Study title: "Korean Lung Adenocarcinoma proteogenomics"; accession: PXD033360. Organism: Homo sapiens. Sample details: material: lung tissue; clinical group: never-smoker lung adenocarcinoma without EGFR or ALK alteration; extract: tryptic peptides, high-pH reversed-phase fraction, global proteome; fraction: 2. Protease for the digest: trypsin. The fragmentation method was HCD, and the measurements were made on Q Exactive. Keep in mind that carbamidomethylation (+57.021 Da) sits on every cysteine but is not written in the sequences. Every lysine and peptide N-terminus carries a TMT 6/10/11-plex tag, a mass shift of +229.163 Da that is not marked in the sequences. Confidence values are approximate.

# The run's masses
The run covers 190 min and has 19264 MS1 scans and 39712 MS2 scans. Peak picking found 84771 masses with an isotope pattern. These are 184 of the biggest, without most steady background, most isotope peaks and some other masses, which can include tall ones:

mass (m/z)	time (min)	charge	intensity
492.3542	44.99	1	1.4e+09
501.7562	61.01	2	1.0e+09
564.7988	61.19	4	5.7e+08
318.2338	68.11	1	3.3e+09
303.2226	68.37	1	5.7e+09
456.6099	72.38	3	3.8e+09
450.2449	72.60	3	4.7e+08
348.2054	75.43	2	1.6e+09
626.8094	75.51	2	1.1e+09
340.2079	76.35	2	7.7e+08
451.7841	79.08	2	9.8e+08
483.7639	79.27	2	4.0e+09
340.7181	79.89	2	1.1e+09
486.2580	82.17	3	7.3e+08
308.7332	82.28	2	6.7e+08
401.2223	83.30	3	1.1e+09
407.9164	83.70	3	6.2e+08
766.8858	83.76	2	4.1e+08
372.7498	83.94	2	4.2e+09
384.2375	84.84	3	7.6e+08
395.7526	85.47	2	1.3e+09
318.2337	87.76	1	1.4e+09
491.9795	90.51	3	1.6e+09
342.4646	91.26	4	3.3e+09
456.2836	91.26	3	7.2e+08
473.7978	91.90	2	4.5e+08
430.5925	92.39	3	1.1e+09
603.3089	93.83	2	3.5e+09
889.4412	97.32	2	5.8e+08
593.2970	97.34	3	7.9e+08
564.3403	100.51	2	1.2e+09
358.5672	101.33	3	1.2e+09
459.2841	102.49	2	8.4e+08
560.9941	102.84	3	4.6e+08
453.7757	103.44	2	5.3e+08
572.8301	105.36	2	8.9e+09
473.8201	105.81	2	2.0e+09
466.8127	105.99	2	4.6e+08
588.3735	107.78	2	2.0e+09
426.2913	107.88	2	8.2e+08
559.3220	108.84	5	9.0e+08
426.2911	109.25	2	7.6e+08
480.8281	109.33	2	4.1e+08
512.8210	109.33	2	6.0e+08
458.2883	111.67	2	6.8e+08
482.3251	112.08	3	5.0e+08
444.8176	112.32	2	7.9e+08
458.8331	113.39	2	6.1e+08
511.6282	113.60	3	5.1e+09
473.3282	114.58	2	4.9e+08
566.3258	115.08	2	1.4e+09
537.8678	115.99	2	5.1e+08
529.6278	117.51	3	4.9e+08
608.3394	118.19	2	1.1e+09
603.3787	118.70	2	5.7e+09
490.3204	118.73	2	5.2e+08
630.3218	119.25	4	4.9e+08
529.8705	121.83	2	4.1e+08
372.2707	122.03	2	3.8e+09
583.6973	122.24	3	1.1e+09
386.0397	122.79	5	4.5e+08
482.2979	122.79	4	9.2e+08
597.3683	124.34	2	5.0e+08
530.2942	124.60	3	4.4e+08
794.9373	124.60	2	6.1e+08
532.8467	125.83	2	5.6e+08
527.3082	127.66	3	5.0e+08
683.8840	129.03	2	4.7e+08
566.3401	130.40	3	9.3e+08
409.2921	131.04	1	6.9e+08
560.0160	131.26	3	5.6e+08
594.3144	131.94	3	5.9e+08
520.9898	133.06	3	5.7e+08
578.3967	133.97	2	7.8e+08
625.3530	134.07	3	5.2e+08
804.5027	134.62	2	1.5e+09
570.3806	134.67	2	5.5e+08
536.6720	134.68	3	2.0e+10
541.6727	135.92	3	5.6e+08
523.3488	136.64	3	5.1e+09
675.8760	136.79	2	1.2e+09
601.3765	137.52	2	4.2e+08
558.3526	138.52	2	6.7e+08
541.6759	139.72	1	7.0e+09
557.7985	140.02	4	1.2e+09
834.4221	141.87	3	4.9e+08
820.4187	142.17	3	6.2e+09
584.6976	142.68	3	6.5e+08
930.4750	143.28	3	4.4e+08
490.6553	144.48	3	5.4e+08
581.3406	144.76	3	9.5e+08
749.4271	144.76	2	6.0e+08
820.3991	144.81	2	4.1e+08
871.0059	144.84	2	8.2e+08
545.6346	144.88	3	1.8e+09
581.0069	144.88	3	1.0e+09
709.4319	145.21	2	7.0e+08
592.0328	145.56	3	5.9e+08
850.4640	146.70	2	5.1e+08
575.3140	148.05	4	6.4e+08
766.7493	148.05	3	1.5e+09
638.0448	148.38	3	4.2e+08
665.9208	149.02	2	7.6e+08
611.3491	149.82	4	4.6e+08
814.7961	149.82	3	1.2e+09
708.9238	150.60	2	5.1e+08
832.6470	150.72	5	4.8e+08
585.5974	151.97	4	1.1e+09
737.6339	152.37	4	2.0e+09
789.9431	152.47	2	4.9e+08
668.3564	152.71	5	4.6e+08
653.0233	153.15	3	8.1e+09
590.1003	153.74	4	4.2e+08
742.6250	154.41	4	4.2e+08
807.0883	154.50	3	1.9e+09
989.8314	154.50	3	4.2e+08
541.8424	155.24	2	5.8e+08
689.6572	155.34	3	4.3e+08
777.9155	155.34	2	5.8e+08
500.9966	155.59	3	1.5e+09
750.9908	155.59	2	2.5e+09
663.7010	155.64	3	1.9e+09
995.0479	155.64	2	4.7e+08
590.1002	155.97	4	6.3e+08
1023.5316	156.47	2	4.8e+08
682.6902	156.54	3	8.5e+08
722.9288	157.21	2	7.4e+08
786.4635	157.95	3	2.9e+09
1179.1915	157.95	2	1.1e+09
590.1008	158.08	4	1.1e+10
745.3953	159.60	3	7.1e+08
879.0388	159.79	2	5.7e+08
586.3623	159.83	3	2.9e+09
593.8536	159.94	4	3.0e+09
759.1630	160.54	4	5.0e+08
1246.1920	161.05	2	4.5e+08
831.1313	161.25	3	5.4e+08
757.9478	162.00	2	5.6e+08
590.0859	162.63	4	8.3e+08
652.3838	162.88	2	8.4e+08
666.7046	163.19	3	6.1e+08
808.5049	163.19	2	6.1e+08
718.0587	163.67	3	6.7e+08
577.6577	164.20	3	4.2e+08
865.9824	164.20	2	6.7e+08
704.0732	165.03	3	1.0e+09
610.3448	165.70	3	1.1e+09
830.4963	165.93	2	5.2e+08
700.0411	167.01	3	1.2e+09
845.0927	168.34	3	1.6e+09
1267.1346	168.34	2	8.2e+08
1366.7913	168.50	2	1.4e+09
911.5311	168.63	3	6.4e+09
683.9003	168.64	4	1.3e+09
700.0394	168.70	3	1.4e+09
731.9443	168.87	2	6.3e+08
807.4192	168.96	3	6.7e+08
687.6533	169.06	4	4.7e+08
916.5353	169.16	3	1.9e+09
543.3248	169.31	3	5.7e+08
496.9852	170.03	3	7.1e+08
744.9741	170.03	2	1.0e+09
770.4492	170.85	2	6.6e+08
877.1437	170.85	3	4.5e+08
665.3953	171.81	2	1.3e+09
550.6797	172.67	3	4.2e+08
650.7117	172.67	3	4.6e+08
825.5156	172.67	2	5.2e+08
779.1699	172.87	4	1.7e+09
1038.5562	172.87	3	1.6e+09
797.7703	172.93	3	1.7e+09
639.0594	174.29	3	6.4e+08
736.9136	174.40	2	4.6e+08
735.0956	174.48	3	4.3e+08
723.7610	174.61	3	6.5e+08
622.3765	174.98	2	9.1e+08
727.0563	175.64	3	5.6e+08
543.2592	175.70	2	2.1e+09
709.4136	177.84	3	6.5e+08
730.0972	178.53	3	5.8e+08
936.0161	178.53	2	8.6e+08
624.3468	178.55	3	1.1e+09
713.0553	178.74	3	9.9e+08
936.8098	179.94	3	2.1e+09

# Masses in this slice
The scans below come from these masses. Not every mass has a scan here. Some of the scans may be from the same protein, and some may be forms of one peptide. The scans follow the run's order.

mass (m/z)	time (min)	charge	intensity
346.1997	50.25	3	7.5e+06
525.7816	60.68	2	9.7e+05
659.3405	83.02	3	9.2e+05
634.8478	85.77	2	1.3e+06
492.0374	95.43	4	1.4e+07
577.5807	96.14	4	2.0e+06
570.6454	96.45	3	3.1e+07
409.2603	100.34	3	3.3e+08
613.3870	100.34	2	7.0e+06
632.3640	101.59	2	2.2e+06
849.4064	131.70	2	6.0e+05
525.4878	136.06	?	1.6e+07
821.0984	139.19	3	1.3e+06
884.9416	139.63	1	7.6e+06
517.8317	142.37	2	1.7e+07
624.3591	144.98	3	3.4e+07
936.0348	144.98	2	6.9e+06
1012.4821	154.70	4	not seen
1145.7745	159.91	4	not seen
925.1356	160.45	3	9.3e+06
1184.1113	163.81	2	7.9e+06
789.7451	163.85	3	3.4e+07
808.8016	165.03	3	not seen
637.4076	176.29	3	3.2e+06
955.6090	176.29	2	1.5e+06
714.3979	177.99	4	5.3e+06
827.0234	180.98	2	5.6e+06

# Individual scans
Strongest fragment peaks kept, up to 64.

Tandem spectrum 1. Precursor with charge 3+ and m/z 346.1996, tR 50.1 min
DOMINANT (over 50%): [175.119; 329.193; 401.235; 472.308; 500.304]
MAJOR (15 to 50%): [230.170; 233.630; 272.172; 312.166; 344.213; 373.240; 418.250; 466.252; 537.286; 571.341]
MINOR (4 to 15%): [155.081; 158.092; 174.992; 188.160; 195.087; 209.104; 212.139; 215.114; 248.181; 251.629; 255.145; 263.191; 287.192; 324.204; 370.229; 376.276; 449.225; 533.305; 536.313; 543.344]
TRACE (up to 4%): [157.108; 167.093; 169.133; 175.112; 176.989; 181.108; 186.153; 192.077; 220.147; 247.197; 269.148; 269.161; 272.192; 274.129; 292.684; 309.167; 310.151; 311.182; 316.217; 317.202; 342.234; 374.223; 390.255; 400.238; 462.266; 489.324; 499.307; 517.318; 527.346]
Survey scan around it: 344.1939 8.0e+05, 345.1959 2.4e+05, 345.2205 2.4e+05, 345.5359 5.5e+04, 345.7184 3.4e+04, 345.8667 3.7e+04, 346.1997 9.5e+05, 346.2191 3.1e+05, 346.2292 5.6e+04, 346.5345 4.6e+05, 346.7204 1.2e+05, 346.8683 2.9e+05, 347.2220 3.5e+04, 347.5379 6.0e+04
Sequence: GGGVAHGPR
Estimated confidence: confident
Interpreted peaks: 175.119 -> y1+ +R; 272.172 -> y2+ +P; 329.193 -> y3+ +G; 466.252 -> y4+ +H; 233.630 -> y4++; 537.286 -> y5+ +A; 269.148 -> y5++; 287.192 -> b1+ +G; 344.213 -> b2+ +G; 401.235 -> b3+ +G; 500.304 -> b4+ +V; 571.341 -> b5+ +A; 157.108 -> y1-H2O+; 158.092 -> y1-NH3+; 255.145 -> y2-NH3+; 311.182 -> y3-H2O+; 312.166 -> y3-NH3+; 449.225 -> y4-NH3+; 316.217 -> a2+; 373.240 -> a3+; 472.308 -> a4+; 543.344 -> a5+; 155.081 -> int(GP); 167.093 -> int(HG-CO); 181.108 -> int(AH-CO); 195.087 -> int(HG); 209.104 -> int(AH); 230.170 -> intact tag

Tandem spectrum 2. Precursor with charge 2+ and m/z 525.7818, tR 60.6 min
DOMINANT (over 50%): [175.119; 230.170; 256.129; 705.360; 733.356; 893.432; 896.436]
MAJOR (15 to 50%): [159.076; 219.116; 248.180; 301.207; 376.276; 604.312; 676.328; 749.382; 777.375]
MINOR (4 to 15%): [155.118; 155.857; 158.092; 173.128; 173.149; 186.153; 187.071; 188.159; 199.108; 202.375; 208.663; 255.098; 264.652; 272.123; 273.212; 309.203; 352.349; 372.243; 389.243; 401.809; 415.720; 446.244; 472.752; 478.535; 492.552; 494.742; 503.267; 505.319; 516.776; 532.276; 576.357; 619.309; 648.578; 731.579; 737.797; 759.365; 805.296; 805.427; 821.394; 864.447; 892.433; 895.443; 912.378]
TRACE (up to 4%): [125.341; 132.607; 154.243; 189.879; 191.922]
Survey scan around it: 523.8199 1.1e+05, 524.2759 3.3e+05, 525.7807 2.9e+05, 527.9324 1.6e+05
Sequence: AACSGTVR
Estimated confidence: fairly confident
Interpreted peaks: 175.119 -> y1+ +R; 301.207 -> b1+ +A; 372.243 -> b2+ +A; 532.276 -> b3+ +C; 619.309 -> b4+ +S; 676.328 -> b5+ +G; 777.375 -> b6+ +T; 158.092 -> y1-NH3+; 759.365 -> b6-H2O+; 273.212 -> a1+; 749.382 -> a6+; 516.776 -> prec-H2O++; 230.170 -> intact tag

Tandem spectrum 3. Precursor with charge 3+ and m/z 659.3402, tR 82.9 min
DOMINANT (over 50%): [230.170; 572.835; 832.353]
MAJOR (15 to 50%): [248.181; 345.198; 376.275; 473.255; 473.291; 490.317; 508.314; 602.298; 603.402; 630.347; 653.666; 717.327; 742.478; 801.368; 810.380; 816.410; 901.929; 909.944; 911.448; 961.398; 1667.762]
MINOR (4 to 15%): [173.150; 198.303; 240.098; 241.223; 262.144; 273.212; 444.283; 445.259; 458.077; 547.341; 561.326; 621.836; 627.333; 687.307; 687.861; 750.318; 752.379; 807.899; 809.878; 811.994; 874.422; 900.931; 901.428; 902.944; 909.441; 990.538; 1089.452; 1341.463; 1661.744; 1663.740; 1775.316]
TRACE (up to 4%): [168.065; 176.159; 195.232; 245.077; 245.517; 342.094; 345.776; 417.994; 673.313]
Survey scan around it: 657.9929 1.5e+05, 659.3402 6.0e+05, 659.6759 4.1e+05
Sequence: DQEDDEQQRLNK
Estimated confidence: confident
Interpreted peaks: 376.275 -> y1+ +K; 490.317 -> y2+ +N; 603.402 -> y3+ +L; 444.283 -> y5++ +QR; 508.314 -> y6++ +Q; 572.835 -> y7++ +E; 630.347 -> y8++ +D; 687.861 -> y9++ +D; 752.379 -> y10++ +E; 816.410 -> y11++ +Q; 345.198 -> b1+ +D; 473.255 -> b2+ +Q; 602.298 -> b3+ +E; 717.327 -> b4+ +D; 832.353 -> b5+ +D; 961.398 -> b6+ +E; 1089.452 -> b7+ +Q; 687.307 -> b9++ +QR; 473.291 -> y2-NH3+; 742.478 -> y4-NH3+; 621.836 -> y8-NH3++; 807.899 -> y11-NH3++; 445.259 -> a2+; 653.666 -> prec-NH3+++; 245.077 -> int(ED); 230.170 -> intact tag

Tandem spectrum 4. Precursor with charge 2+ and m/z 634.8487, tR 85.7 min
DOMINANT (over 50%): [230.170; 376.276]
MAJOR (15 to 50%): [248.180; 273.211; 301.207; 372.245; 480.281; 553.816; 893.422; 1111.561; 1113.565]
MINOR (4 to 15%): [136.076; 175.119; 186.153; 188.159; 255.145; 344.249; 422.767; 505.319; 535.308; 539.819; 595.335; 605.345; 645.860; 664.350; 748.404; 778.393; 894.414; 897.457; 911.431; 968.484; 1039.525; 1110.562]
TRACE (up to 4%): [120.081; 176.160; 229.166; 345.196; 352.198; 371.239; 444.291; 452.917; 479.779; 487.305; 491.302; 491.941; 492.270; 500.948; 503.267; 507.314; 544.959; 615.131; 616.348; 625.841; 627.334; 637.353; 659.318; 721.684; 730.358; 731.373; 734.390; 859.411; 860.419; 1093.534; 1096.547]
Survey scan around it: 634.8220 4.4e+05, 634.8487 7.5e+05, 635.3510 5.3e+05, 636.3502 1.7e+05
Sequence: AAYENDK
Estimated confidence: confident
Interpreted peaks: 376.276 -> y1+ +K; 491.302 -> y2+ +D; 605.345 -> y3+ +N; 734.390 -> y4+ +E; 897.457 -> y5+ +Y; 968.484 -> y6+ +A; 301.207 -> b1+ +A; 372.245 -> b2+ +A; 535.308 -> b3+ +Y; 664.350 -> b4+ +E; 778.393 -> b5+ +N; 893.422 -> b6+ +D; 273.211 -> a1+; 344.249 -> a2+; 507.314 -> a3+; 625.841 -> prec-H2O++; 136.076 -> immonium Y; 230.170 -> intact tag

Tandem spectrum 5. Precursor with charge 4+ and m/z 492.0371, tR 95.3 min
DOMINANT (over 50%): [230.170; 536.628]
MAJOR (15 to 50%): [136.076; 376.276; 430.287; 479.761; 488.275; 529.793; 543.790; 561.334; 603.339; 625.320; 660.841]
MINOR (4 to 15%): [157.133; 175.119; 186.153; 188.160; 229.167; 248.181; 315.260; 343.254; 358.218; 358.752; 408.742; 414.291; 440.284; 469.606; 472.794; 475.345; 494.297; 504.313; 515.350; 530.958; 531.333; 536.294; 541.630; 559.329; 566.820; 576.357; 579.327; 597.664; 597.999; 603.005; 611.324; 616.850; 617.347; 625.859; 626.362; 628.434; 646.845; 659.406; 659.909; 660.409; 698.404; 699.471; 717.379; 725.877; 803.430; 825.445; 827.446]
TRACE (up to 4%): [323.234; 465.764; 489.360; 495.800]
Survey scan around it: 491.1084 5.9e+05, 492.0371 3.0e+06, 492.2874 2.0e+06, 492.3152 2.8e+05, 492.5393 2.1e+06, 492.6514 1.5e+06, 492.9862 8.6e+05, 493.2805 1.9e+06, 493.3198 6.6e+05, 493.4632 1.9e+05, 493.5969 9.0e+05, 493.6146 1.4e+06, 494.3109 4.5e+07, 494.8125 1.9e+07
Sequence: LSERENQYALRK
Estimated confidence: confident
Interpreted peaks: 376.276 -> y1+ +K; 323.234 -> y3++ +LR; 358.752 -> y4++ +A; 440.284 -> y5++ +Y; 504.313 -> y6++ +Q; 561.334 -> y7++ +N; 625.859 -> y8++ +E; 469.606 -> y9+++ +R; 541.630 -> y11+++ +SE; 343.254 -> b1+ +L; 430.287 -> b2+ +S; 559.329 -> b3+ +E; 358.218 -> b4++ +R; 479.761 -> b6++ +EN; 543.790 -> b7++ +Q; 625.320 -> b8++ +Y; 660.841 -> b9++ +A; 717.379 -> b10++ +L; 515.350 -> y2-NH3+; 628.434 -> y3-NH3+; 699.471 -> y4-NH3+; 495.800 -> y6-NH3++; 616.850 -> y8-H2O++; 617.347 -> y8-NH3++; 803.430 -> y11-NH3++; 698.404 -> b4-NH3+; 827.446 -> b5-NH3+; 315.260 -> a1+; 531.333 -> a3+; 136.076 -> immonium Y; 230.170 -> intact tag; 626.362 -> y8++ iso1

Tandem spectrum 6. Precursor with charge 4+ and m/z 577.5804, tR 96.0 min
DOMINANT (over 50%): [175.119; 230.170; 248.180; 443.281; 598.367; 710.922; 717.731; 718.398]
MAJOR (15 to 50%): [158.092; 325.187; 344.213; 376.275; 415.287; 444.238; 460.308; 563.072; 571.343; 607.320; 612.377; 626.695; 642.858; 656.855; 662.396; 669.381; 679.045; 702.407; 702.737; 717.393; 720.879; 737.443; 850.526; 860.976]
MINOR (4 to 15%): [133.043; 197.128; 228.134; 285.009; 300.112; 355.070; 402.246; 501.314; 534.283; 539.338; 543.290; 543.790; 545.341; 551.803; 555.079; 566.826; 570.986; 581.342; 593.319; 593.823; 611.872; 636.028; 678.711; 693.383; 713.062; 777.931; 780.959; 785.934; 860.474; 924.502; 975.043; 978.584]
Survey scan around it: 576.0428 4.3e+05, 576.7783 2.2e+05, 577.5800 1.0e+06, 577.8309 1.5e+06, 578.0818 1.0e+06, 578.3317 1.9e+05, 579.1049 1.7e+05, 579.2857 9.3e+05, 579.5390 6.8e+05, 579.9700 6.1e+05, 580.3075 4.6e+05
Sequence: NVQCRPTQVQLRPVQVR
Estimated confidence: confident
Interpreted peaks: 175.119 -> y1+ +R; 402.246 -> y3+ +QV; 501.314 -> y4+ +V; 598.367 -> y5+ +P; 611.872 -> y10++; 662.396 -> y11++ +T; 710.922 -> y12++ +P; 344.213 -> b1+ +N; 443.281 -> b2+ +V; 571.343 -> b3+ +Q; 444.238 -> b5++ +CR; 543.290 -> b7++ +PT; 607.320 -> b8++ +Q; 656.855 -> b9++ +V; 720.879 -> b10++ +Q; 636.028 -> b14+++; 678.711 -> b15+++ +Q; 158.092 -> y1-NH3+; 581.342 -> y5-NH3+; 737.443 -> y6-NH3+; 850.526 -> y7-NH3+; 978.584 -> y8-NH3+; 702.407 -> y12-NH3++; 860.474 -> y14-NH3++; 924.502 -> y15-NH3++; 534.283 -> b7-H2O++; 415.287 -> a2+; 197.128 -> int(PV); 228.134 -> int(VQ); 325.187 -> int(PVQ); 133.043 -> immonium C(cam); 230.170 -> intact tag; 679.045 -> b15+++ iso1; 860.976 -> y14-NH3++ iso1

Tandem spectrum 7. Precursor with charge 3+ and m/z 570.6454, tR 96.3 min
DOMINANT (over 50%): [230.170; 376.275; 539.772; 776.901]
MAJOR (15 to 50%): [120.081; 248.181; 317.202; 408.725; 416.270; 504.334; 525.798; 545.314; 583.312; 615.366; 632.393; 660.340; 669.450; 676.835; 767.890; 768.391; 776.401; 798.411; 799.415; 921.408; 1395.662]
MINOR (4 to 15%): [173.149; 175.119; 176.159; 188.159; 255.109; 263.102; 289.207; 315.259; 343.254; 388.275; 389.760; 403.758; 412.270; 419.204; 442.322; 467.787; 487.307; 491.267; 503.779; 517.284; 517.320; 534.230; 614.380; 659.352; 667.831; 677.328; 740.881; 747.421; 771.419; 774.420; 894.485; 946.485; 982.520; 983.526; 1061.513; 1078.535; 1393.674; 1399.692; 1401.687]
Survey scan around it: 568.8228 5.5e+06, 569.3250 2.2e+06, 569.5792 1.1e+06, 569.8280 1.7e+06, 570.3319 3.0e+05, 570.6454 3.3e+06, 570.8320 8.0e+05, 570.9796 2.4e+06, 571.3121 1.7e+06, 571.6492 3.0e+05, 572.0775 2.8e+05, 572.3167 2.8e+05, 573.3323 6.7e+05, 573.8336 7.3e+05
Sequence: SVEDRFDQQK
Estimated confidence: confident
Interpreted peaks: 376.275 -> y1+ +K; 504.334 -> y2+ +Q; 632.393 -> y3+ +Q; 747.421 -> y4+ +D; 894.485 -> y5+ +F; 525.798 -> y6++ +R; 583.312 -> y7++ +D; 317.202 -> b1+ +S; 416.270 -> b2+ +V; 545.314 -> b3+ +E; 660.340 -> b4+ +D; 408.725 -> b5++ +R; 1078.535 -> b7+ +FD; 539.772 -> b7++; 667.831 -> b9++ +QQ; 487.307 -> y2-NH3+; 614.380 -> y3-H2O+; 615.366 -> y3-NH3+; 517.284 -> y6-NH3++; 799.415 -> b5-NH3+; 946.485 -> b6-NH3+; 1061.513 -> b7-NH3+; 289.207 -> a1+; 388.275 -> a2+; 517.320 -> a3+; 263.102 -> int(FD); 419.204 -> int(DRF); 534.230 -> int(DRFD); 120.081 -> immonium F; 230.170 -> intact tag

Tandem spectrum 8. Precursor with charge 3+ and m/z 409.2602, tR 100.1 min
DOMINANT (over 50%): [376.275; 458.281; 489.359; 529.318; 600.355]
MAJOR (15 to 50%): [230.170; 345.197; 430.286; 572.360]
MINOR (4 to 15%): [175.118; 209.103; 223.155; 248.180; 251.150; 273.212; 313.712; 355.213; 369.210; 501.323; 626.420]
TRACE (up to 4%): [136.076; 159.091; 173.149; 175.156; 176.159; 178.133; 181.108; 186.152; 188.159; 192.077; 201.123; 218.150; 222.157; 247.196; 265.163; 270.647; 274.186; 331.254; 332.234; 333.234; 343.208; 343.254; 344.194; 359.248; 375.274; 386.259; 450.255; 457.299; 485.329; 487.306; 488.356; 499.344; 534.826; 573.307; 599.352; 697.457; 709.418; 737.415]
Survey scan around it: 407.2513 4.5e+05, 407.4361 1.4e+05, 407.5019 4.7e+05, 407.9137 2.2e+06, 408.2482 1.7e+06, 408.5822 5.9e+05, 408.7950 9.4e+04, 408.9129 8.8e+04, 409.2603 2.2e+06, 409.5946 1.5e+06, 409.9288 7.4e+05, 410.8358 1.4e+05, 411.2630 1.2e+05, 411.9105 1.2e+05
Sequence: DIAAHIK
Estimated confidence: confident
Interpreted peaks: 376.275 -> y1+ +K; 489.359 -> y2+ +I; 626.420 -> y3+ +H; 313.712 -> y3++; 697.457 -> y4+ +A; 345.197 -> b1+ +D; 458.281 -> b2+ +I; 529.318 -> b3+ +A; 600.355 -> b4+ +A; 737.415 -> b5+ +H; 369.210 -> b5++; 359.248 -> y1-NH3+; 430.286 -> a2+; 501.323 -> a3+; 572.360 -> a4+; 709.418 -> a5+; 181.108 -> int(AH-CO); 209.103 -> int(AH); 223.155 -> int(HI-CO); 251.150 -> int(HI); 230.170 -> intact tag

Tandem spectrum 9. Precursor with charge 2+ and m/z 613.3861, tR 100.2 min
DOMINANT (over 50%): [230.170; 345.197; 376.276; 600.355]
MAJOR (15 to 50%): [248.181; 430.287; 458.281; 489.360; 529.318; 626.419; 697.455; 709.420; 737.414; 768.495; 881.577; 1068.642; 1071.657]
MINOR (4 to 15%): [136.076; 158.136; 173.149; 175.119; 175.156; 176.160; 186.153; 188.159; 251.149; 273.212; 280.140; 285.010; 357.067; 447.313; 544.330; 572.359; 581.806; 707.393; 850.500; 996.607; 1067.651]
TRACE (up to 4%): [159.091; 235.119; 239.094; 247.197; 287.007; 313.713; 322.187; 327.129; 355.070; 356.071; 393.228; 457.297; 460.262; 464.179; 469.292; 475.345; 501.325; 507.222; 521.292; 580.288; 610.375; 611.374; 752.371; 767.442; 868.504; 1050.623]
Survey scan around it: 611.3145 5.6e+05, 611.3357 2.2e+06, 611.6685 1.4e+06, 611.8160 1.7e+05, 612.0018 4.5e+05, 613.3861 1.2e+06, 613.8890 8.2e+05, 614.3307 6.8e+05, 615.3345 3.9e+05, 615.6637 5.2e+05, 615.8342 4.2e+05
The same neutral mass as scan 8, at another charge and at about the same time. Shared peaks include that scan's b2+, b3+, b4+, b5+, y1+, y2+, y3+ and y4+.
Sequence: DIAAHIK
Estimated confidence: confident
Interpreted peaks: 376.276 -> y1+ +K; 489.360 -> y2+ +I; 626.419 -> y3+ +H; 697.455 -> y4+ +A; 768.495 -> y5+ +A; 881.577 -> y6+ +I; 345.197 -> b1+ +D; 458.281 -> b2+ +I; 529.318 -> b3+ +A; 600.355 -> b4+ +A; 737.414 -> b5+ +H; 850.500 -> b6+ +I; 430.287 -> a2+; 501.325 -> a3+; 572.359 -> a4+; 709.420 -> a5+; 251.149 -> int(HI); 280.140 -> int(AAH); 322.187 -> int(AHI); 230.170 -> intact tag

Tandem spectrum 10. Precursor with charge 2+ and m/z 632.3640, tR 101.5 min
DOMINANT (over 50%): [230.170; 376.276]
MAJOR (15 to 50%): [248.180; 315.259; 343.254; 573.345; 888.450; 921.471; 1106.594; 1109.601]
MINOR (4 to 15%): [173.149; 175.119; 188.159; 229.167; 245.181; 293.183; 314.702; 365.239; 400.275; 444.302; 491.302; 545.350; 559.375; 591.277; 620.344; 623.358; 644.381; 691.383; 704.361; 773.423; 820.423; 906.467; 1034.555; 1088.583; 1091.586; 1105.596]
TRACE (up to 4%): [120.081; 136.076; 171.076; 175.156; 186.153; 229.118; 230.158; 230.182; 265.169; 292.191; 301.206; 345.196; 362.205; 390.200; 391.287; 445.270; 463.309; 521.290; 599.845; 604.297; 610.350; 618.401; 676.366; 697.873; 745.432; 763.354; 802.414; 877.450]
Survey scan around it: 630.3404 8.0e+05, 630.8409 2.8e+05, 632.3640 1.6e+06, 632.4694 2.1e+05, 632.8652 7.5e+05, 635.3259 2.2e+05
Sequence: LTEAEDK
Estimated confidence: confident
Interpreted peaks: 376.276 -> y1+ +K; 491.302 -> y2+ +D; 620.344 -> y3+ +E; 691.383 -> y4+ +A; 820.423 -> y5+ +E; 921.471 -> y6+ +T; 343.254 -> b1+ +L; 444.302 -> b2+ +T; 573.345 -> b3+ +E; 644.381 -> b4+ +A; 773.423 -> b5+ +E; 888.450 -> b6+ +D; 802.414 -> y5-H2O+; 315.259 -> a1+; 545.350 -> a3+; 745.432 -> a5+; 623.358 -> prec-H2O++; 230.170 -> intact tag

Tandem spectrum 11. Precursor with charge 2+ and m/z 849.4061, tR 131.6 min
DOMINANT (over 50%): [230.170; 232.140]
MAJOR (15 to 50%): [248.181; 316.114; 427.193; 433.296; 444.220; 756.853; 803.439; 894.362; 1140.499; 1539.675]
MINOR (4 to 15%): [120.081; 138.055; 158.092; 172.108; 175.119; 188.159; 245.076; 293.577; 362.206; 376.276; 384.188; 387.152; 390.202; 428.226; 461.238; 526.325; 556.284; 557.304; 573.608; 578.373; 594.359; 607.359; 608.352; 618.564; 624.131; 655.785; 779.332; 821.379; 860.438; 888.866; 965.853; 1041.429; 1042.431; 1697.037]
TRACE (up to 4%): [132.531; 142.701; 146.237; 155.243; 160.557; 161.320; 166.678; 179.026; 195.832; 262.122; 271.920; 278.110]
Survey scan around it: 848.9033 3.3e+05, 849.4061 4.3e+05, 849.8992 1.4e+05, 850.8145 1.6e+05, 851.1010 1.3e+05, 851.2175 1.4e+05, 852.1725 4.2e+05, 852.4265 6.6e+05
Sequence: CCTQDFVLPDGR isolated at M+1
Estimated confidence: confident
Interpreted peaks: 175.119 -> y1+ +R; 232.140 -> y2+ +G; 444.220 -> y4+ +PD; 557.304 -> y5+ +L; 803.439 -> y7+ +FV; 390.202 -> b1+ +C; 779.332 -> b4+ +CTQ; 894.362 -> b5+ +D; 1041.429 -> b6+ +F; 1140.499 -> b7+ +V; 158.092 -> y1-NH3+; 427.193 -> y4-NH3+; 362.206 -> a1+; 120.081 -> immonium F; 230.170 -> intact tag; 1042.431 -> b6+ iso1

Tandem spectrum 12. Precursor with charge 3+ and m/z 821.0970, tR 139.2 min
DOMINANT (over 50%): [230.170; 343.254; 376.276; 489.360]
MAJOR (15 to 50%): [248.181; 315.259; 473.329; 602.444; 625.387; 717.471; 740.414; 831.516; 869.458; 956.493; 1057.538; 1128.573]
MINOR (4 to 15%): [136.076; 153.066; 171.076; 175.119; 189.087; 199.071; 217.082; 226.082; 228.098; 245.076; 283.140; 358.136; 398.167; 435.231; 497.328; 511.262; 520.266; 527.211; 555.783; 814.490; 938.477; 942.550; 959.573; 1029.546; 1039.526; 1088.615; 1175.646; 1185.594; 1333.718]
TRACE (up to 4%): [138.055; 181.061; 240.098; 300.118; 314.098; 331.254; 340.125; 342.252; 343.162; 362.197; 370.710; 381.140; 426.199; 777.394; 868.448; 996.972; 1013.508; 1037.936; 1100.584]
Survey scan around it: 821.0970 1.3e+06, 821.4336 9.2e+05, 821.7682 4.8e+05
Sequence: LPGQDESTAGTSEQNDILK
Estimated confidence: confident
Interpreted peaks: 376.276 -> y1+ +K; 489.360 -> y2+ +L; 602.444 -> y3+ +I; 717.471 -> y4+ +D; 831.516 -> y5+ +N; 959.573 -> y6+ +Q; 1088.615 -> y7+ +E; 1175.646 -> y8+ +S; 1333.718 -> y10+ +GT; 343.254 -> b1+ +L; 497.328 -> b3+ +PG; 625.387 -> b4+ +Q; 740.414 -> b5+ +D; 869.458 -> b6+ +E; 956.493 -> b7+ +S; 1057.538 -> b8+ +T; 1128.573 -> b9+ +A; 1185.594 -> b10+ +G; 814.490 -> y5-NH3+; 942.550 -> y6-NH3+; 938.477 -> b7-H2O+; 1039.526 -> b8-H2O+; 315.259 -> a1+; 1029.546 -> a8+; 1100.584 -> a9+; 171.076 -> int(ST-H2O); 189.087 -> int(ST); 199.071 -> int(ES-H2O); 217.082 -> int(ES); 245.076 -> int(DE); 283.140 -> int(PGQ); 343.162 -> int(NDI); 358.136 -> int(QND); 398.167 -> int(PGQD); 527.211 -> int(PGQDE); 230.170 -> intact tag

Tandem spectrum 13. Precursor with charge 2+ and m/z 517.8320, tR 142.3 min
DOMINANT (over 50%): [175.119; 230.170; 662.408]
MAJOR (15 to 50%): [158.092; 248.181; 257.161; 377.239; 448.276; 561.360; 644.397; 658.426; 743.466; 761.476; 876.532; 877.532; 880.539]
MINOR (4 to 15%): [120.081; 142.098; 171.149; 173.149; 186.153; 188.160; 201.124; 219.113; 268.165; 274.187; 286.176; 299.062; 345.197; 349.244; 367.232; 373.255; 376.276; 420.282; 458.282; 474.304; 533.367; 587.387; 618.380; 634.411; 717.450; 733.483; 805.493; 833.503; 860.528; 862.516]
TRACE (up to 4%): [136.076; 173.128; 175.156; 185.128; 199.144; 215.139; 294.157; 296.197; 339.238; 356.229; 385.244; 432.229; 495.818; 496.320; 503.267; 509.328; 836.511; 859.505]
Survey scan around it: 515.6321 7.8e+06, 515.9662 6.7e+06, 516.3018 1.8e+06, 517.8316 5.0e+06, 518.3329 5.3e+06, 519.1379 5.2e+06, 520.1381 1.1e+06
Sequence: FALTVVR
Estimated confidence: confident
Interpreted peaks: 175.119 -> y1+ +R; 274.187 -> y2+ +V; 373.255 -> y3+ +V; 474.304 -> y4+ +T; 587.387 -> y5+ +L; 658.426 -> y6+ +A; 377.239 -> b1+ +F; 448.276 -> b2+ +A; 561.360 -> b3+ +L; 662.408 -> b4+ +T; 761.476 -> b5+ +V; 158.092 -> y1-NH3+; 257.161 -> y2-NH3+; 356.229 -> y3-NH3+; 644.397 -> b4-H2O+; 743.466 -> b5-H2O+; 349.244 -> a1+; 420.282 -> a2+; 533.367 -> a3+; 634.411 -> a4+; 733.483 -> a5+; 171.149 -> int(VV-CO); 173.128 -> int(TV-CO); 185.128 -> int(AL); 199.144 -> int(VV); 201.124 -> int(TV); 215.139 -> int(LT); 268.165 -> int(ALT-H2O); 286.176 -> int(ALT); 385.244 -> int(ALTV); 120.081 -> immonium F; 230.170 -> intact tag

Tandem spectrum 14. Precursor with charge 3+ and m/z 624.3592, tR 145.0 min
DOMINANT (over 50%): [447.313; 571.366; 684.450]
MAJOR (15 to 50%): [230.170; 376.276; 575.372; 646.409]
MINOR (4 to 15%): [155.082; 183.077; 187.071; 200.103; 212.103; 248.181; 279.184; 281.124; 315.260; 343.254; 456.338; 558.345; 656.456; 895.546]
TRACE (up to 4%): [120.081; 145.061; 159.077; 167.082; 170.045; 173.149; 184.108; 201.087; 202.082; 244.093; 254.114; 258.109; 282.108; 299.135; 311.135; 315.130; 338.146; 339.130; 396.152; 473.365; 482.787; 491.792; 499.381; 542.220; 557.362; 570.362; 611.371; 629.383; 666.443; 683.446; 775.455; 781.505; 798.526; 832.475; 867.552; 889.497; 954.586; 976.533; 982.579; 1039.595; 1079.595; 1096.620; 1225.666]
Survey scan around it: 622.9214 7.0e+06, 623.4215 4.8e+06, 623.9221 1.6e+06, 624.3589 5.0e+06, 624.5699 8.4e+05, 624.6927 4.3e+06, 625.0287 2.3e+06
Sequence: LLDLPNSGGEAQAK
Estimated confidence: confident
Interpreted peaks: 376.276 -> y1+ +K; 447.313 -> y2+ +A; 575.372 -> y3+ +Q; 646.409 -> y4+ +A; 775.455 -> y5+ +E; 832.475 -> y6+ +G; 889.497 -> y7+ +G; 976.533 -> y8+ +S; 343.254 -> b1+ +L; 456.338 -> b2+ +L; 571.366 -> b3+ +D; 684.450 -> b4+ +L; 781.505 -> b5+ +P; 895.546 -> b6+ +N; 982.579 -> b7+ +S; 1039.595 -> b8+ +G; 1096.620 -> b9+ +G; 1225.666 -> b10+ +E; 557.362 -> y3-H2O+; 558.345 -> y3-NH3+; 629.383 -> y4-NH3+; 666.443 -> b4-H2O+; 1079.595 -> b9-NH3+; 315.260 -> a1+; 656.456 -> a4+; 867.552 -> a6+; 954.586 -> a7+; 145.061 -> int(SG); 159.077 -> int(GE-CO); 183.077 -> int(EA-H2O); 184.108 -> int(PN-CO); 187.071 -> int(GE); 200.103 -> int(AQ); 201.087 -> int(EA); 202.082 -> int(NS); 212.103 -> int(PN); 244.093 -> int(GGE); 258.109 -> int(GEA); 281.124 -> int(PNS-H2O); 299.135 -> int(PNS); 315.130 -> int(GGEA); 542.220 -> int(PNSGGE); 230.170 -> intact tag

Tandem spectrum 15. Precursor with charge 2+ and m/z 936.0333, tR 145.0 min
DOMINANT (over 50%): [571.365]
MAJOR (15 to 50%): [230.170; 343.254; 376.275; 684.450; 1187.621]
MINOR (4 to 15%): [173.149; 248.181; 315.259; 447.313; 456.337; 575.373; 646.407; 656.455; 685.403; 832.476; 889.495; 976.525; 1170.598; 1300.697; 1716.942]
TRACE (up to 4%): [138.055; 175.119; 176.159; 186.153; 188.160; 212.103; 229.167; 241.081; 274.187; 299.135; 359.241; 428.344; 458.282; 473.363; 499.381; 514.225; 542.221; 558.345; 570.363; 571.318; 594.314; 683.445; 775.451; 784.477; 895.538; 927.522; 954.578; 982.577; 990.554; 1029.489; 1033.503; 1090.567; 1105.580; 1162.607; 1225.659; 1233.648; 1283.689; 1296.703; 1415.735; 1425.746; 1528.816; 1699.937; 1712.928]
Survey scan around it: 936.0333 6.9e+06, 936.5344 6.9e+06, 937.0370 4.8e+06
The same neutral mass as scan 14, in a different charge state and at about the same time. Recurring here: that scan's y1+, y2+, y3+, y4+, y5+, y6+, y7+ and y8+.
Sequence: LLDLPNSGGEAQAK
Estimated confidence: confident
Interpreted peaks: 376.275 -> y1+ +K; 447.313 -> y2+ +A; 575.373 -> y3+ +Q; 646.407 -> y4+ +A; 775.451 -> y5+ +E; 832.476 -> y6+ +G; 889.495 -> y7+ +G; 976.525 -> y8+ +S; 1090.567 -> y9+ +N; 1187.621 -> y10+ +P; 594.314 -> y10++; 1300.697 -> y11+ +L; 1415.735 -> y12+ +D; 1528.816 -> y13+ +L; 343.254 -> b1+ +L; 456.337 -> b2+ +L; 571.365 -> b3+ +D; 684.450 -> b4+ +L; 895.538 -> b6+ +PN; 982.577 -> b7+ +S; 1225.659 -> b10+ +GGE; 1296.703 -> b11+ +A; 558.345 -> y3-NH3+; 1170.598 -> y10-NH3+; 1283.689 -> y11-NH3+; 315.259 -> a1+; 428.344 -> a2+; 656.455 -> a4+; 954.578 -> a7+; 927.522 -> prec-NH3++; 212.103 -> int(PN); 299.135 -> int(PNS); 542.221 -> int(PNSGGE); 230.170 -> intact tag

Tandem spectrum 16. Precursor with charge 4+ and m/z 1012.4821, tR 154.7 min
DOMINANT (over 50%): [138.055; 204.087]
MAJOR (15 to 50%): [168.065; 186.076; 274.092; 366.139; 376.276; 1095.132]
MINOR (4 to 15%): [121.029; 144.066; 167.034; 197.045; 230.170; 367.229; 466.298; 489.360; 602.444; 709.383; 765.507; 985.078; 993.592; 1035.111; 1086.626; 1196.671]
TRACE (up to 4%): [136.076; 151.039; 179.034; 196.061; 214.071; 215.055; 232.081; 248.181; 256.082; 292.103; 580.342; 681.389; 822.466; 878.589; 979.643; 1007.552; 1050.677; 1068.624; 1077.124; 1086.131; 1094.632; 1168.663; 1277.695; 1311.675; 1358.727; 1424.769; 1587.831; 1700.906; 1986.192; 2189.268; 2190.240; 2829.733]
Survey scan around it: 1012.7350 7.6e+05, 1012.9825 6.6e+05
Sequence: HVNEINATIYLLK plus an N-glycan near 2061 Da; its composition is open
Estimated confidence: fairly confident
Interpreted peaks: 376.276 -> y1+ +K; 489.360 -> y2+ +L; 602.444 -> y3+ +L; 765.507 -> y4+ +Y; 878.589 -> y5+ +I; 979.643 -> y6+ +T; 1050.677 -> y7+ +A; 367.229 -> b1+ +H; 466.298 -> b2+ +V; 580.342 -> b3+ +N; 709.383 -> b4+ +E; 822.466 -> b5+ +I; 1007.552 -> b7+ +NA; 681.389 -> a4+; 138.055 -> ox HexNAc fragment; 144.066 -> ox HexNAc fragment; 168.065 -> ox HexNAc-2H2O; 186.076 -> ox HexNAc-H2O; 204.087 -> ox HexNAc; 366.139 -> ox HexHexNAc; 993.592 -> Y0++; 1095.132 -> Y1++; 1196.671 -> Y2++; 1277.695 -> Y3++; 1358.727 -> Y4++; 1986.192 -> Y0+; 2189.268 -> Y1+; 136.076 -> immonium Y; 230.170 -> intact tag

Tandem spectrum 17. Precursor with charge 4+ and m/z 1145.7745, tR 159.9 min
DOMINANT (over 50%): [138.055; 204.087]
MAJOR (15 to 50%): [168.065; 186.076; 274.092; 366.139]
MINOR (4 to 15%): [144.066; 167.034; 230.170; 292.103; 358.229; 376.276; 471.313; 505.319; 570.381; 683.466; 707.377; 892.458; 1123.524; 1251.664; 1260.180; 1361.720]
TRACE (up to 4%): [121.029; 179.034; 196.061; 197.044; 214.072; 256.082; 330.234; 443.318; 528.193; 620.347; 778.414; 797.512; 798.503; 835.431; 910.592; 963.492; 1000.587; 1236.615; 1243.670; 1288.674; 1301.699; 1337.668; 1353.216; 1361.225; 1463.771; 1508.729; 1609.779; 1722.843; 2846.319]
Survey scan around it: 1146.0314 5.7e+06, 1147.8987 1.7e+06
Sequence: QLVLNLTGNTLCAGGASDEK with an N-glycan of about 2061 Da, composition not settled
Estimated confidence: fairly confident
Interpreted peaks: 376.276 -> y1+ +K; 505.319 -> y2+ +E; 620.347 -> y3+ +D; 707.377 -> y4+ +S; 778.414 -> y5+ +A; 835.431 -> y6+ +G; 892.458 -> y7+ +G; 963.492 -> y8+ +A; 1123.524 -> y9+ +C; 1236.615 -> y10+ +L; 1337.668 -> y11+ +T; 1508.729 -> y13+ +GN; 1609.779 -> y14+ +T; 1722.843 -> y15+ +L; 358.229 -> b1+ +Q; 471.313 -> b2+ +L; 570.381 -> b3+ +V; 683.466 -> b4+ +L; 797.512 -> b5+ +N; 910.592 -> b6+ +L; 330.234 -> a1+; 443.318 -> a2+; 138.055 -> ox HexNAc fragment; 144.066 -> ox HexNAc fragment; 168.065 -> ox HexNAc-2H2O; 186.076 -> ox HexNAc-H2O; 204.087 -> ox HexNAc; 366.139 -> ox HexHexNAc; 528.193 -> ox Hex2HexNAc; 1260.180 -> Y0++; 1361.720 -> Y1++; 230.170 -> intact tag

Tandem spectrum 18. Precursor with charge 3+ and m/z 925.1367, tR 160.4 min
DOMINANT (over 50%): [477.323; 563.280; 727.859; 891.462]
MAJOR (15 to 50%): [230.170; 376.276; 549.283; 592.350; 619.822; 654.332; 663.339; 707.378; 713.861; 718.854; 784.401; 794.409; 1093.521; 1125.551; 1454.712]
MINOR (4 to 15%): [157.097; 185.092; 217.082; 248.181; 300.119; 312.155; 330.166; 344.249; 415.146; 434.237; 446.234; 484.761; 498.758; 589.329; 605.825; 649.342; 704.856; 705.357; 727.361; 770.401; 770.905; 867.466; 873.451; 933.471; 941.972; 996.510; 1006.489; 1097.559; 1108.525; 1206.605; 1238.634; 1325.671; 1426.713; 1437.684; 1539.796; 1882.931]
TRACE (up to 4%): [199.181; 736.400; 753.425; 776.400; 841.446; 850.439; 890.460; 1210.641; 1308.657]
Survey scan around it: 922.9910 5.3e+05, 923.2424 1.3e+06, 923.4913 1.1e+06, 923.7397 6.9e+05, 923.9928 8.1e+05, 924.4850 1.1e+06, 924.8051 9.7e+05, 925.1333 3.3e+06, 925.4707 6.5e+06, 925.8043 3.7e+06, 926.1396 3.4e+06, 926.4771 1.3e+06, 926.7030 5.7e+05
Sequence: RGYFNEELSEILSDPSDDTK
Estimated confidence: confident
Interpreted peaks: 376.276 -> y1+ +K; 477.323 -> y2+ +T; 592.350 -> y3+ +D; 707.378 -> y4+ +D; 794.409 -> y5+ +S; 891.462 -> y6+ +P; 446.234 -> y6++; 1006.489 -> y7+ +D; 1093.521 -> y8+ +S; 1206.605 -> y9+ +L; 753.425 -> b4+; 867.466 -> b5+ +N; 434.237 -> b5++; 996.510 -> b6+ +E; 498.758 -> b6++; 1125.551 -> b7+ +E; 563.280 -> b7++; 1238.634 -> b8+ +L; 619.822 -> b8++; 1325.671 -> b9+ +S; 663.339 -> b9++; 1454.712 -> b10+ +E; 727.859 -> b10++; 784.401 -> b11++ +I; 1882.931 -> b14+ +LSD; 941.972 -> b14++; 776.400 -> y5-H2O+; 873.451 -> y6-H2O+; 589.329 -> b3-NH3+; 736.400 -> b4-NH3+; 850.439 -> b5-NH3+; 1108.525 -> b7-NH3+; 654.332 -> b9-H2O++; 1437.684 -> b10-NH3+; 718.854 -> b10-H2O++; 1097.559 -> a7+; 1210.641 -> a8+; 1426.713 -> a10+; 157.097 -> int(PS-CO); 185.092 -> int(PS); 217.082 -> int(SE); 300.119 -> int(SDP); 312.155 -> int(ELS-H2O); 330.166 -> int(ELS); 415.146 -> int(DPSD); 230.170 -> intact tag

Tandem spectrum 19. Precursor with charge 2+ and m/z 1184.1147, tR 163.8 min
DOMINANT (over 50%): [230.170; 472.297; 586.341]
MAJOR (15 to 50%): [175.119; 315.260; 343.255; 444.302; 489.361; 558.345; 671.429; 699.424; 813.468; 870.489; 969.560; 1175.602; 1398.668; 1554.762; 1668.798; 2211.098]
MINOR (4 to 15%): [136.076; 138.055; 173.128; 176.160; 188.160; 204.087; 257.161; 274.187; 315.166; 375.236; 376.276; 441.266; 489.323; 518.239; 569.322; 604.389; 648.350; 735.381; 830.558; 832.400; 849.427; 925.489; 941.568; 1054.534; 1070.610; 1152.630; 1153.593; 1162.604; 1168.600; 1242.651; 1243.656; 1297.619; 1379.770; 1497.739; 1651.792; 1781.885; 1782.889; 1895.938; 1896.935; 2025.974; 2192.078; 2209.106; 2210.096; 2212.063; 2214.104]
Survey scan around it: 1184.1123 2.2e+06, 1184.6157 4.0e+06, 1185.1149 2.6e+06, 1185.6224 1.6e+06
Sequence: LENINGVTDGYLNSLCTVR
Estimated confidence: confident
Interpreted peaks: 175.119 -> y1+ +R; 274.187 -> y2+ +V; 375.236 -> y3+ +T; 648.350 -> y5+ +LC; 735.381 -> y6+ +S; 849.427 -> y7+ +N; 1297.619 -> y11+; 1398.668 -> y12+ +T; 1497.739 -> y13+ +V; 1554.762 -> y14+ +G; 1668.798 -> y15+ +N; 1781.885 -> y16+ +I; 1895.938 -> y17+ +N; 343.255 -> b1+ +L; 472.297 -> b2+ +E; 586.341 -> b3+ +N; 699.424 -> b4+ +I; 813.468 -> b5+ +N; 870.489 -> b6+ +G; 969.560 -> b7+ +V; 1070.610 -> b8+ +T; 1242.651 -> b10+ +DG; 257.161 -> y2-NH3+; 518.239 -> y4-NH3+; 832.400 -> y7-NH3+; 1168.600 -> b9-NH3+; 315.260 -> a1+; 444.302 -> a2+; 558.345 -> a3+; 671.429 -> a4+; 941.568 -> a7+; 1175.602 -> prec-NH3++; 315.166 -> int(LNS); 136.076 -> immonium Y; 230.170 -> intact tag; 1243.656 -> b10+ iso1; 1782.889 -> y16+ iso1; 1896.935 -> y17+ iso1

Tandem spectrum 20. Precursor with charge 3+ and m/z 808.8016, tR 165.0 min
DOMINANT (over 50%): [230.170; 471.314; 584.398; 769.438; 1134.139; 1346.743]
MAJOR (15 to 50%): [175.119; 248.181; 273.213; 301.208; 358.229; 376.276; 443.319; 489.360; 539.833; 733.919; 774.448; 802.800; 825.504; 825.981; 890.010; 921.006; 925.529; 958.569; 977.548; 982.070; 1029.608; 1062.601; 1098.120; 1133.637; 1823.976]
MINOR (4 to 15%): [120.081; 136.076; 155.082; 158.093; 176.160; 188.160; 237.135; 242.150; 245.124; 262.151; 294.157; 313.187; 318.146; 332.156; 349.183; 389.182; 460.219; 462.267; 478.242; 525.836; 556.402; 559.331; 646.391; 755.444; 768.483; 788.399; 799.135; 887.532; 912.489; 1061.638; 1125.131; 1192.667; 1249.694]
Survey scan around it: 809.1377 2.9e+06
Sequence: AGLLPSGPRPGYAAIQALLSSR
Estimated confidence: confident
Interpreted peaks: 175.119 -> y1+ +R; 262.151 -> y2+ +S; 349.183 -> y3+ +S; 462.267 -> y4+ +L; 646.391 -> y6+ +AL; 774.448 -> y7+ +Q; 887.532 -> y8+ +I; 958.569 -> y9+ +A; 1029.608 -> y10+ +A; 1192.667 -> y11+ +Y; 1249.694 -> y12+ +G; 1346.743 -> y13+ +P; 921.006 -> y18++; 977.548 -> y19++ +L; 1062.601 -> y21++ +GL; 301.208 -> b1+ +A; 358.229 -> b2+ +G; 471.314 -> b3+ +L; 584.398 -> b4+ +L; 768.483 -> b6+ +PS; 825.504 -> b7+ +G; 539.833 -> b9++ +PR; 733.919 -> b13++; 769.438 -> b14++ +A; 825.981 -> b15++ +I; 890.010 -> b16++ +Q; 925.529 -> b17++ +A; 982.070 -> b18++ +L; 158.093 -> y1-NH3+; 245.124 -> y2-NH3+; 332.156 -> y3-NH3+; 1823.976 -> y18-NH3+; 912.489 -> y18-NH3++; 1061.638 -> b9-NH3+; 273.213 -> a1+; 443.319 -> a3+; 556.402 -> a4+; 802.800 -> prec-H2O+++; 155.082 -> int(GP); 242.150 -> int(IQ); 313.187 -> int(AIQ); 318.146 -> int(PGY); 389.182 -> int(PGYA); 460.219 -> int(PGYAA); 136.076 -> immonium Y; 230.170 -> intact tag

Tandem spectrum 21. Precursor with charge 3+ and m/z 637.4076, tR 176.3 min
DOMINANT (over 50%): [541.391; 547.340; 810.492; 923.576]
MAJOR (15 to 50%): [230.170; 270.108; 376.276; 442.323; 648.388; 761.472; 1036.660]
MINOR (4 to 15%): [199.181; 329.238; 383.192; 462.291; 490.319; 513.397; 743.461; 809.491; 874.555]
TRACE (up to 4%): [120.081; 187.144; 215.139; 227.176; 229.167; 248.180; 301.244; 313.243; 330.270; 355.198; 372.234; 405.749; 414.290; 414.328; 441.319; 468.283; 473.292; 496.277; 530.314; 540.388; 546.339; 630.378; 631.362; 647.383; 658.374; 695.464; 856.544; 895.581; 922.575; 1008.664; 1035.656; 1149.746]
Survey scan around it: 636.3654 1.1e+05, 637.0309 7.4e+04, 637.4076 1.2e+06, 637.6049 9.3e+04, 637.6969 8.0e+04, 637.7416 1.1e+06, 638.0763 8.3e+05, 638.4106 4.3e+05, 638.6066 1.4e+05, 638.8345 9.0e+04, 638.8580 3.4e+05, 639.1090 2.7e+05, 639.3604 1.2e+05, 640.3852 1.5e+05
Sequence: VLVPGDLLILTGNK
Estimated confidence: confident
Interpreted peaks: 376.276 -> y1+ +K; 490.319 -> y2+ +N; 547.340 -> y3+ +G; 648.388 -> y4+ +T; 761.472 -> y5+ +L; 874.555 -> y6+ +I; 329.238 -> b1+ +V; 442.323 -> b2+ +L; 541.391 -> b3+ +V; 695.464 -> b5+ +PG; 810.492 -> b6+ +D; 923.576 -> b7+ +L; 1036.660 -> b8+ +L; 1149.746 -> b9+ +I; 473.292 -> y2-NH3+; 530.314 -> y3-NH3+; 630.378 -> y4-H2O+; 631.362 -> y4-NH3+; 743.461 -> y5-H2O+; 372.234 -> y5-H2O++; 856.544 -> y6-H2O+; 301.244 -> a1+; 414.328 -> a2+; 513.397 -> a3+; 895.581 -> a7+; 1008.664 -> a8+; 187.144 -> int(LT-CO); 199.181 -> int(LL-CO); 215.139 -> int(LT); 227.176 -> int(LL); 270.108 -> int(PGD); 383.192 -> int(PGDL); 496.277 -> int(PGDLL); 230.170 -> intact tag

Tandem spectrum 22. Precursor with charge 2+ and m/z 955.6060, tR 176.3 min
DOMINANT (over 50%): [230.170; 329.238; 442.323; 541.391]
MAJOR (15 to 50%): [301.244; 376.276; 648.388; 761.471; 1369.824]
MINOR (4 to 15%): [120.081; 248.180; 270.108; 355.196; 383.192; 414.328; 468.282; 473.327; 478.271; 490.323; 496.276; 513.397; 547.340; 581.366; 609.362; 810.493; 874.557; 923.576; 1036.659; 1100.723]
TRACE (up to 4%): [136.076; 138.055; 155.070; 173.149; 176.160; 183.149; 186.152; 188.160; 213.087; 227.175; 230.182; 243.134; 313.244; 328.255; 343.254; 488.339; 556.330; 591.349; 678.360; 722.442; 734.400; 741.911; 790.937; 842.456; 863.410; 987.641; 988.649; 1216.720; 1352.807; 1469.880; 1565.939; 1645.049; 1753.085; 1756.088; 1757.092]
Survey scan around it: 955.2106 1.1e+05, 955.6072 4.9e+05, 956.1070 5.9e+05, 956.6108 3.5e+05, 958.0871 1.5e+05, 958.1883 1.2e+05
Same neutral mass as scan 21, in a different charge state and at about the same time. Shared peaks include that scan's b7+, b8+, y1+, y2+, y3+, y4+, y5+ and y6+.
Sequence: VLVPGDLLILTGNK
Estimated confidence: confident
Interpreted peaks: 376.276 -> y1+ +K; 490.323 -> y2+ +N; 547.340 -> y3+ +G; 648.388 -> y4+ +T; 761.471 -> y5+ +L; 874.557 -> y6+ +I; 987.641 -> y7+ +L; 1100.723 -> y8+ +L; 1369.824 -> y11+ +PGD; 329.238 -> b1+ +V; 442.323 -> b2+ +L; 541.391 -> b3+ +V; 810.493 -> b6+ +PGD; 923.576 -> b7+ +L; 1036.659 -> b8+ +L; 1352.807 -> y11-NH3+; 301.244 -> a1+; 414.328 -> a2+; 513.397 -> a3+; 227.175 -> int(LL); 270.108 -> int(PGD); 383.192 -> int(PGDL); 496.276 -> int(PGDLL); 609.362 -> int(PGDLLI); 230.170 -> intact tag

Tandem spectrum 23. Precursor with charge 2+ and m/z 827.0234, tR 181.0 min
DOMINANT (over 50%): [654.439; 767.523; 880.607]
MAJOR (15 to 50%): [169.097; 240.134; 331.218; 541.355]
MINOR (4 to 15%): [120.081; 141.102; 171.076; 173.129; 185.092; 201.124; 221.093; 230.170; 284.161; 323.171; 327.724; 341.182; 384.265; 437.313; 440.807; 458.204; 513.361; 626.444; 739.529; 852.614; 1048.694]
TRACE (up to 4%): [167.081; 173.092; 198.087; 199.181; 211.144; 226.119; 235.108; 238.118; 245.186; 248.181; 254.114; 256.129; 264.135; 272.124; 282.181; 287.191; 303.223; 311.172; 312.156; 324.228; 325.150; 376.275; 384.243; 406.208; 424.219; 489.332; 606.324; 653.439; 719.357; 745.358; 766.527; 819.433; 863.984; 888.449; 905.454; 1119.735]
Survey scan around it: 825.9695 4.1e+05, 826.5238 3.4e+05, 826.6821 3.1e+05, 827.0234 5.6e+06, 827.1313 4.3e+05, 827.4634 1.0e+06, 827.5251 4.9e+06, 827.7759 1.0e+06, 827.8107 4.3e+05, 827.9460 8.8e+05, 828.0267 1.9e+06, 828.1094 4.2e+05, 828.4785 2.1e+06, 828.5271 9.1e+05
Sequence: TPIIIIPAATTSLI
Estimated confidence: confident
Interpreted peaks: 245.186 -> y2+ +LI; 331.218 -> b1+ +T; 541.355 -> b3+ +PI; 654.439 -> b4+ +I; 767.523 -> b5+ +I; 880.607 -> b6+ +I; 1048.694 -> b8+ +PA; 1119.735 -> b9+ +A; 303.223 -> a1+; 513.361 -> a3+; 626.444 -> a4+; 739.529 -> a5+; 852.614 -> a6+; 141.102 -> int(PA-CO); 169.097 -> int(PA); 173.092 -> int(AT); 173.129 -> int(SL-CO); 201.124 -> int(SL); 211.144 -> int(PI); 240.134 -> int(PAA); 282.181 -> int(IPA); 324.228 -> int(PII); 341.182 -> int(PAAT); 437.313 -> int(PIII); 230.170 -> intact tag

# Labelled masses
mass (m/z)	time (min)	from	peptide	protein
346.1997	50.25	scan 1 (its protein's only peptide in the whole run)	GGGVAHGPR	MRPL4 (rests on one peptide)
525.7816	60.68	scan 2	AACSGTVR	ATP13A4
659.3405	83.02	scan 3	DQEDDEQQRLNK	RABEP1
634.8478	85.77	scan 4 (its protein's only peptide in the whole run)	AAYENDK	UQCRQ (rests on one peptide)
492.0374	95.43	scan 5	LSERENQYALRK	LAMA4
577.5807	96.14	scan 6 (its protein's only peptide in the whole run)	NVQCRPTQVQLRPVQVR	PDGFB (rests on one peptide)
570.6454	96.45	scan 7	SVEDRFDQQK	DSP
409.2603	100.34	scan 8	DIAAHIK	DYNLL1
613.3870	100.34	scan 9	DIAAHIK	DYNLL1
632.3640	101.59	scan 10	LTEAEDK	RABEP1
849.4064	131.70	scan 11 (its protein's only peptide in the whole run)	CCTQDFVLPDGR isolated at M+1	CYP4F11 (rests on one peptide)
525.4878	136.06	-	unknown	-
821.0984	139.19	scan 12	LPGQDESTAGTSEQNDILK	PRRC2C
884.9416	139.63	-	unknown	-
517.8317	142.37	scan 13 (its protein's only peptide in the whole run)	FALTVVR	TIGAR (rests on one peptide)
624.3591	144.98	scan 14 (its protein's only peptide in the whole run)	LLDLPNSGGEAQAK	HSD17B10 (rests on one peptide)
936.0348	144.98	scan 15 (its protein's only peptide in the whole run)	LLDLPNSGGEAQAK	HSD17B10 (rests on one peptide)
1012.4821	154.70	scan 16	HVNEINATIYLLK with an N-glycan of about 2061 Da, composition not settled	LAMA4
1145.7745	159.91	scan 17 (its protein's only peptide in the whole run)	QLVLNLTGNTLCAGGASDEK carrying about 2061 Da of N-glycan of unsettled composition	PODXL (rests on one peptide)
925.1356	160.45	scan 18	RGYFNEELSEILSDPSDDTK	DSP
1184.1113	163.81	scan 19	LENINGVTDGYLNSLCTVR	DSP
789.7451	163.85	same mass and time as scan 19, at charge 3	LENINGVTDGYLNSLCTVR	DSP
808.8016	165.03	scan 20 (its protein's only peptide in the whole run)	AGLLPSGPRPGYAAIQALLSSR	FDXR (rests on one peptide)
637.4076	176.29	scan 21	VLVPGDLLILTGNK	ATP13A4
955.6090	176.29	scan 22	VLVPGDLLILTGNK	ATP13A4
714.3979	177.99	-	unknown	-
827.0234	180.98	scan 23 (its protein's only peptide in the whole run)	TPIIIIPAATTSLI	CDC73 (rests on one peptide)

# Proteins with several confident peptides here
- Scans 2, 21 and 22: 2 peptides of Probable cation-transporting ATPase 13A4 (ATP13A4, Q4VNC1). These scans cover residues 279-292 and 358-365 of its 1196 residues.
- Scans 3 and 10: 2 peptides of Rab GTPase-binding effector protein 1 (RABEP1, Q15276). These scans cover residues 202-208 and 320-331 of its 862 residues.
- Scans 5 and 16: 2 peptides of Laminin subunit alpha-4 (LAMA4, Q16363). These scans cover residues 310-322 and 325-336 of its 1823 residues.
- Scans 7, 18 and 19: 3 peptides of Desmoplakin (DSP, P15924). These scans cover residues 753-771, 1127-1136 and 2394-2413 of its 2871 residues.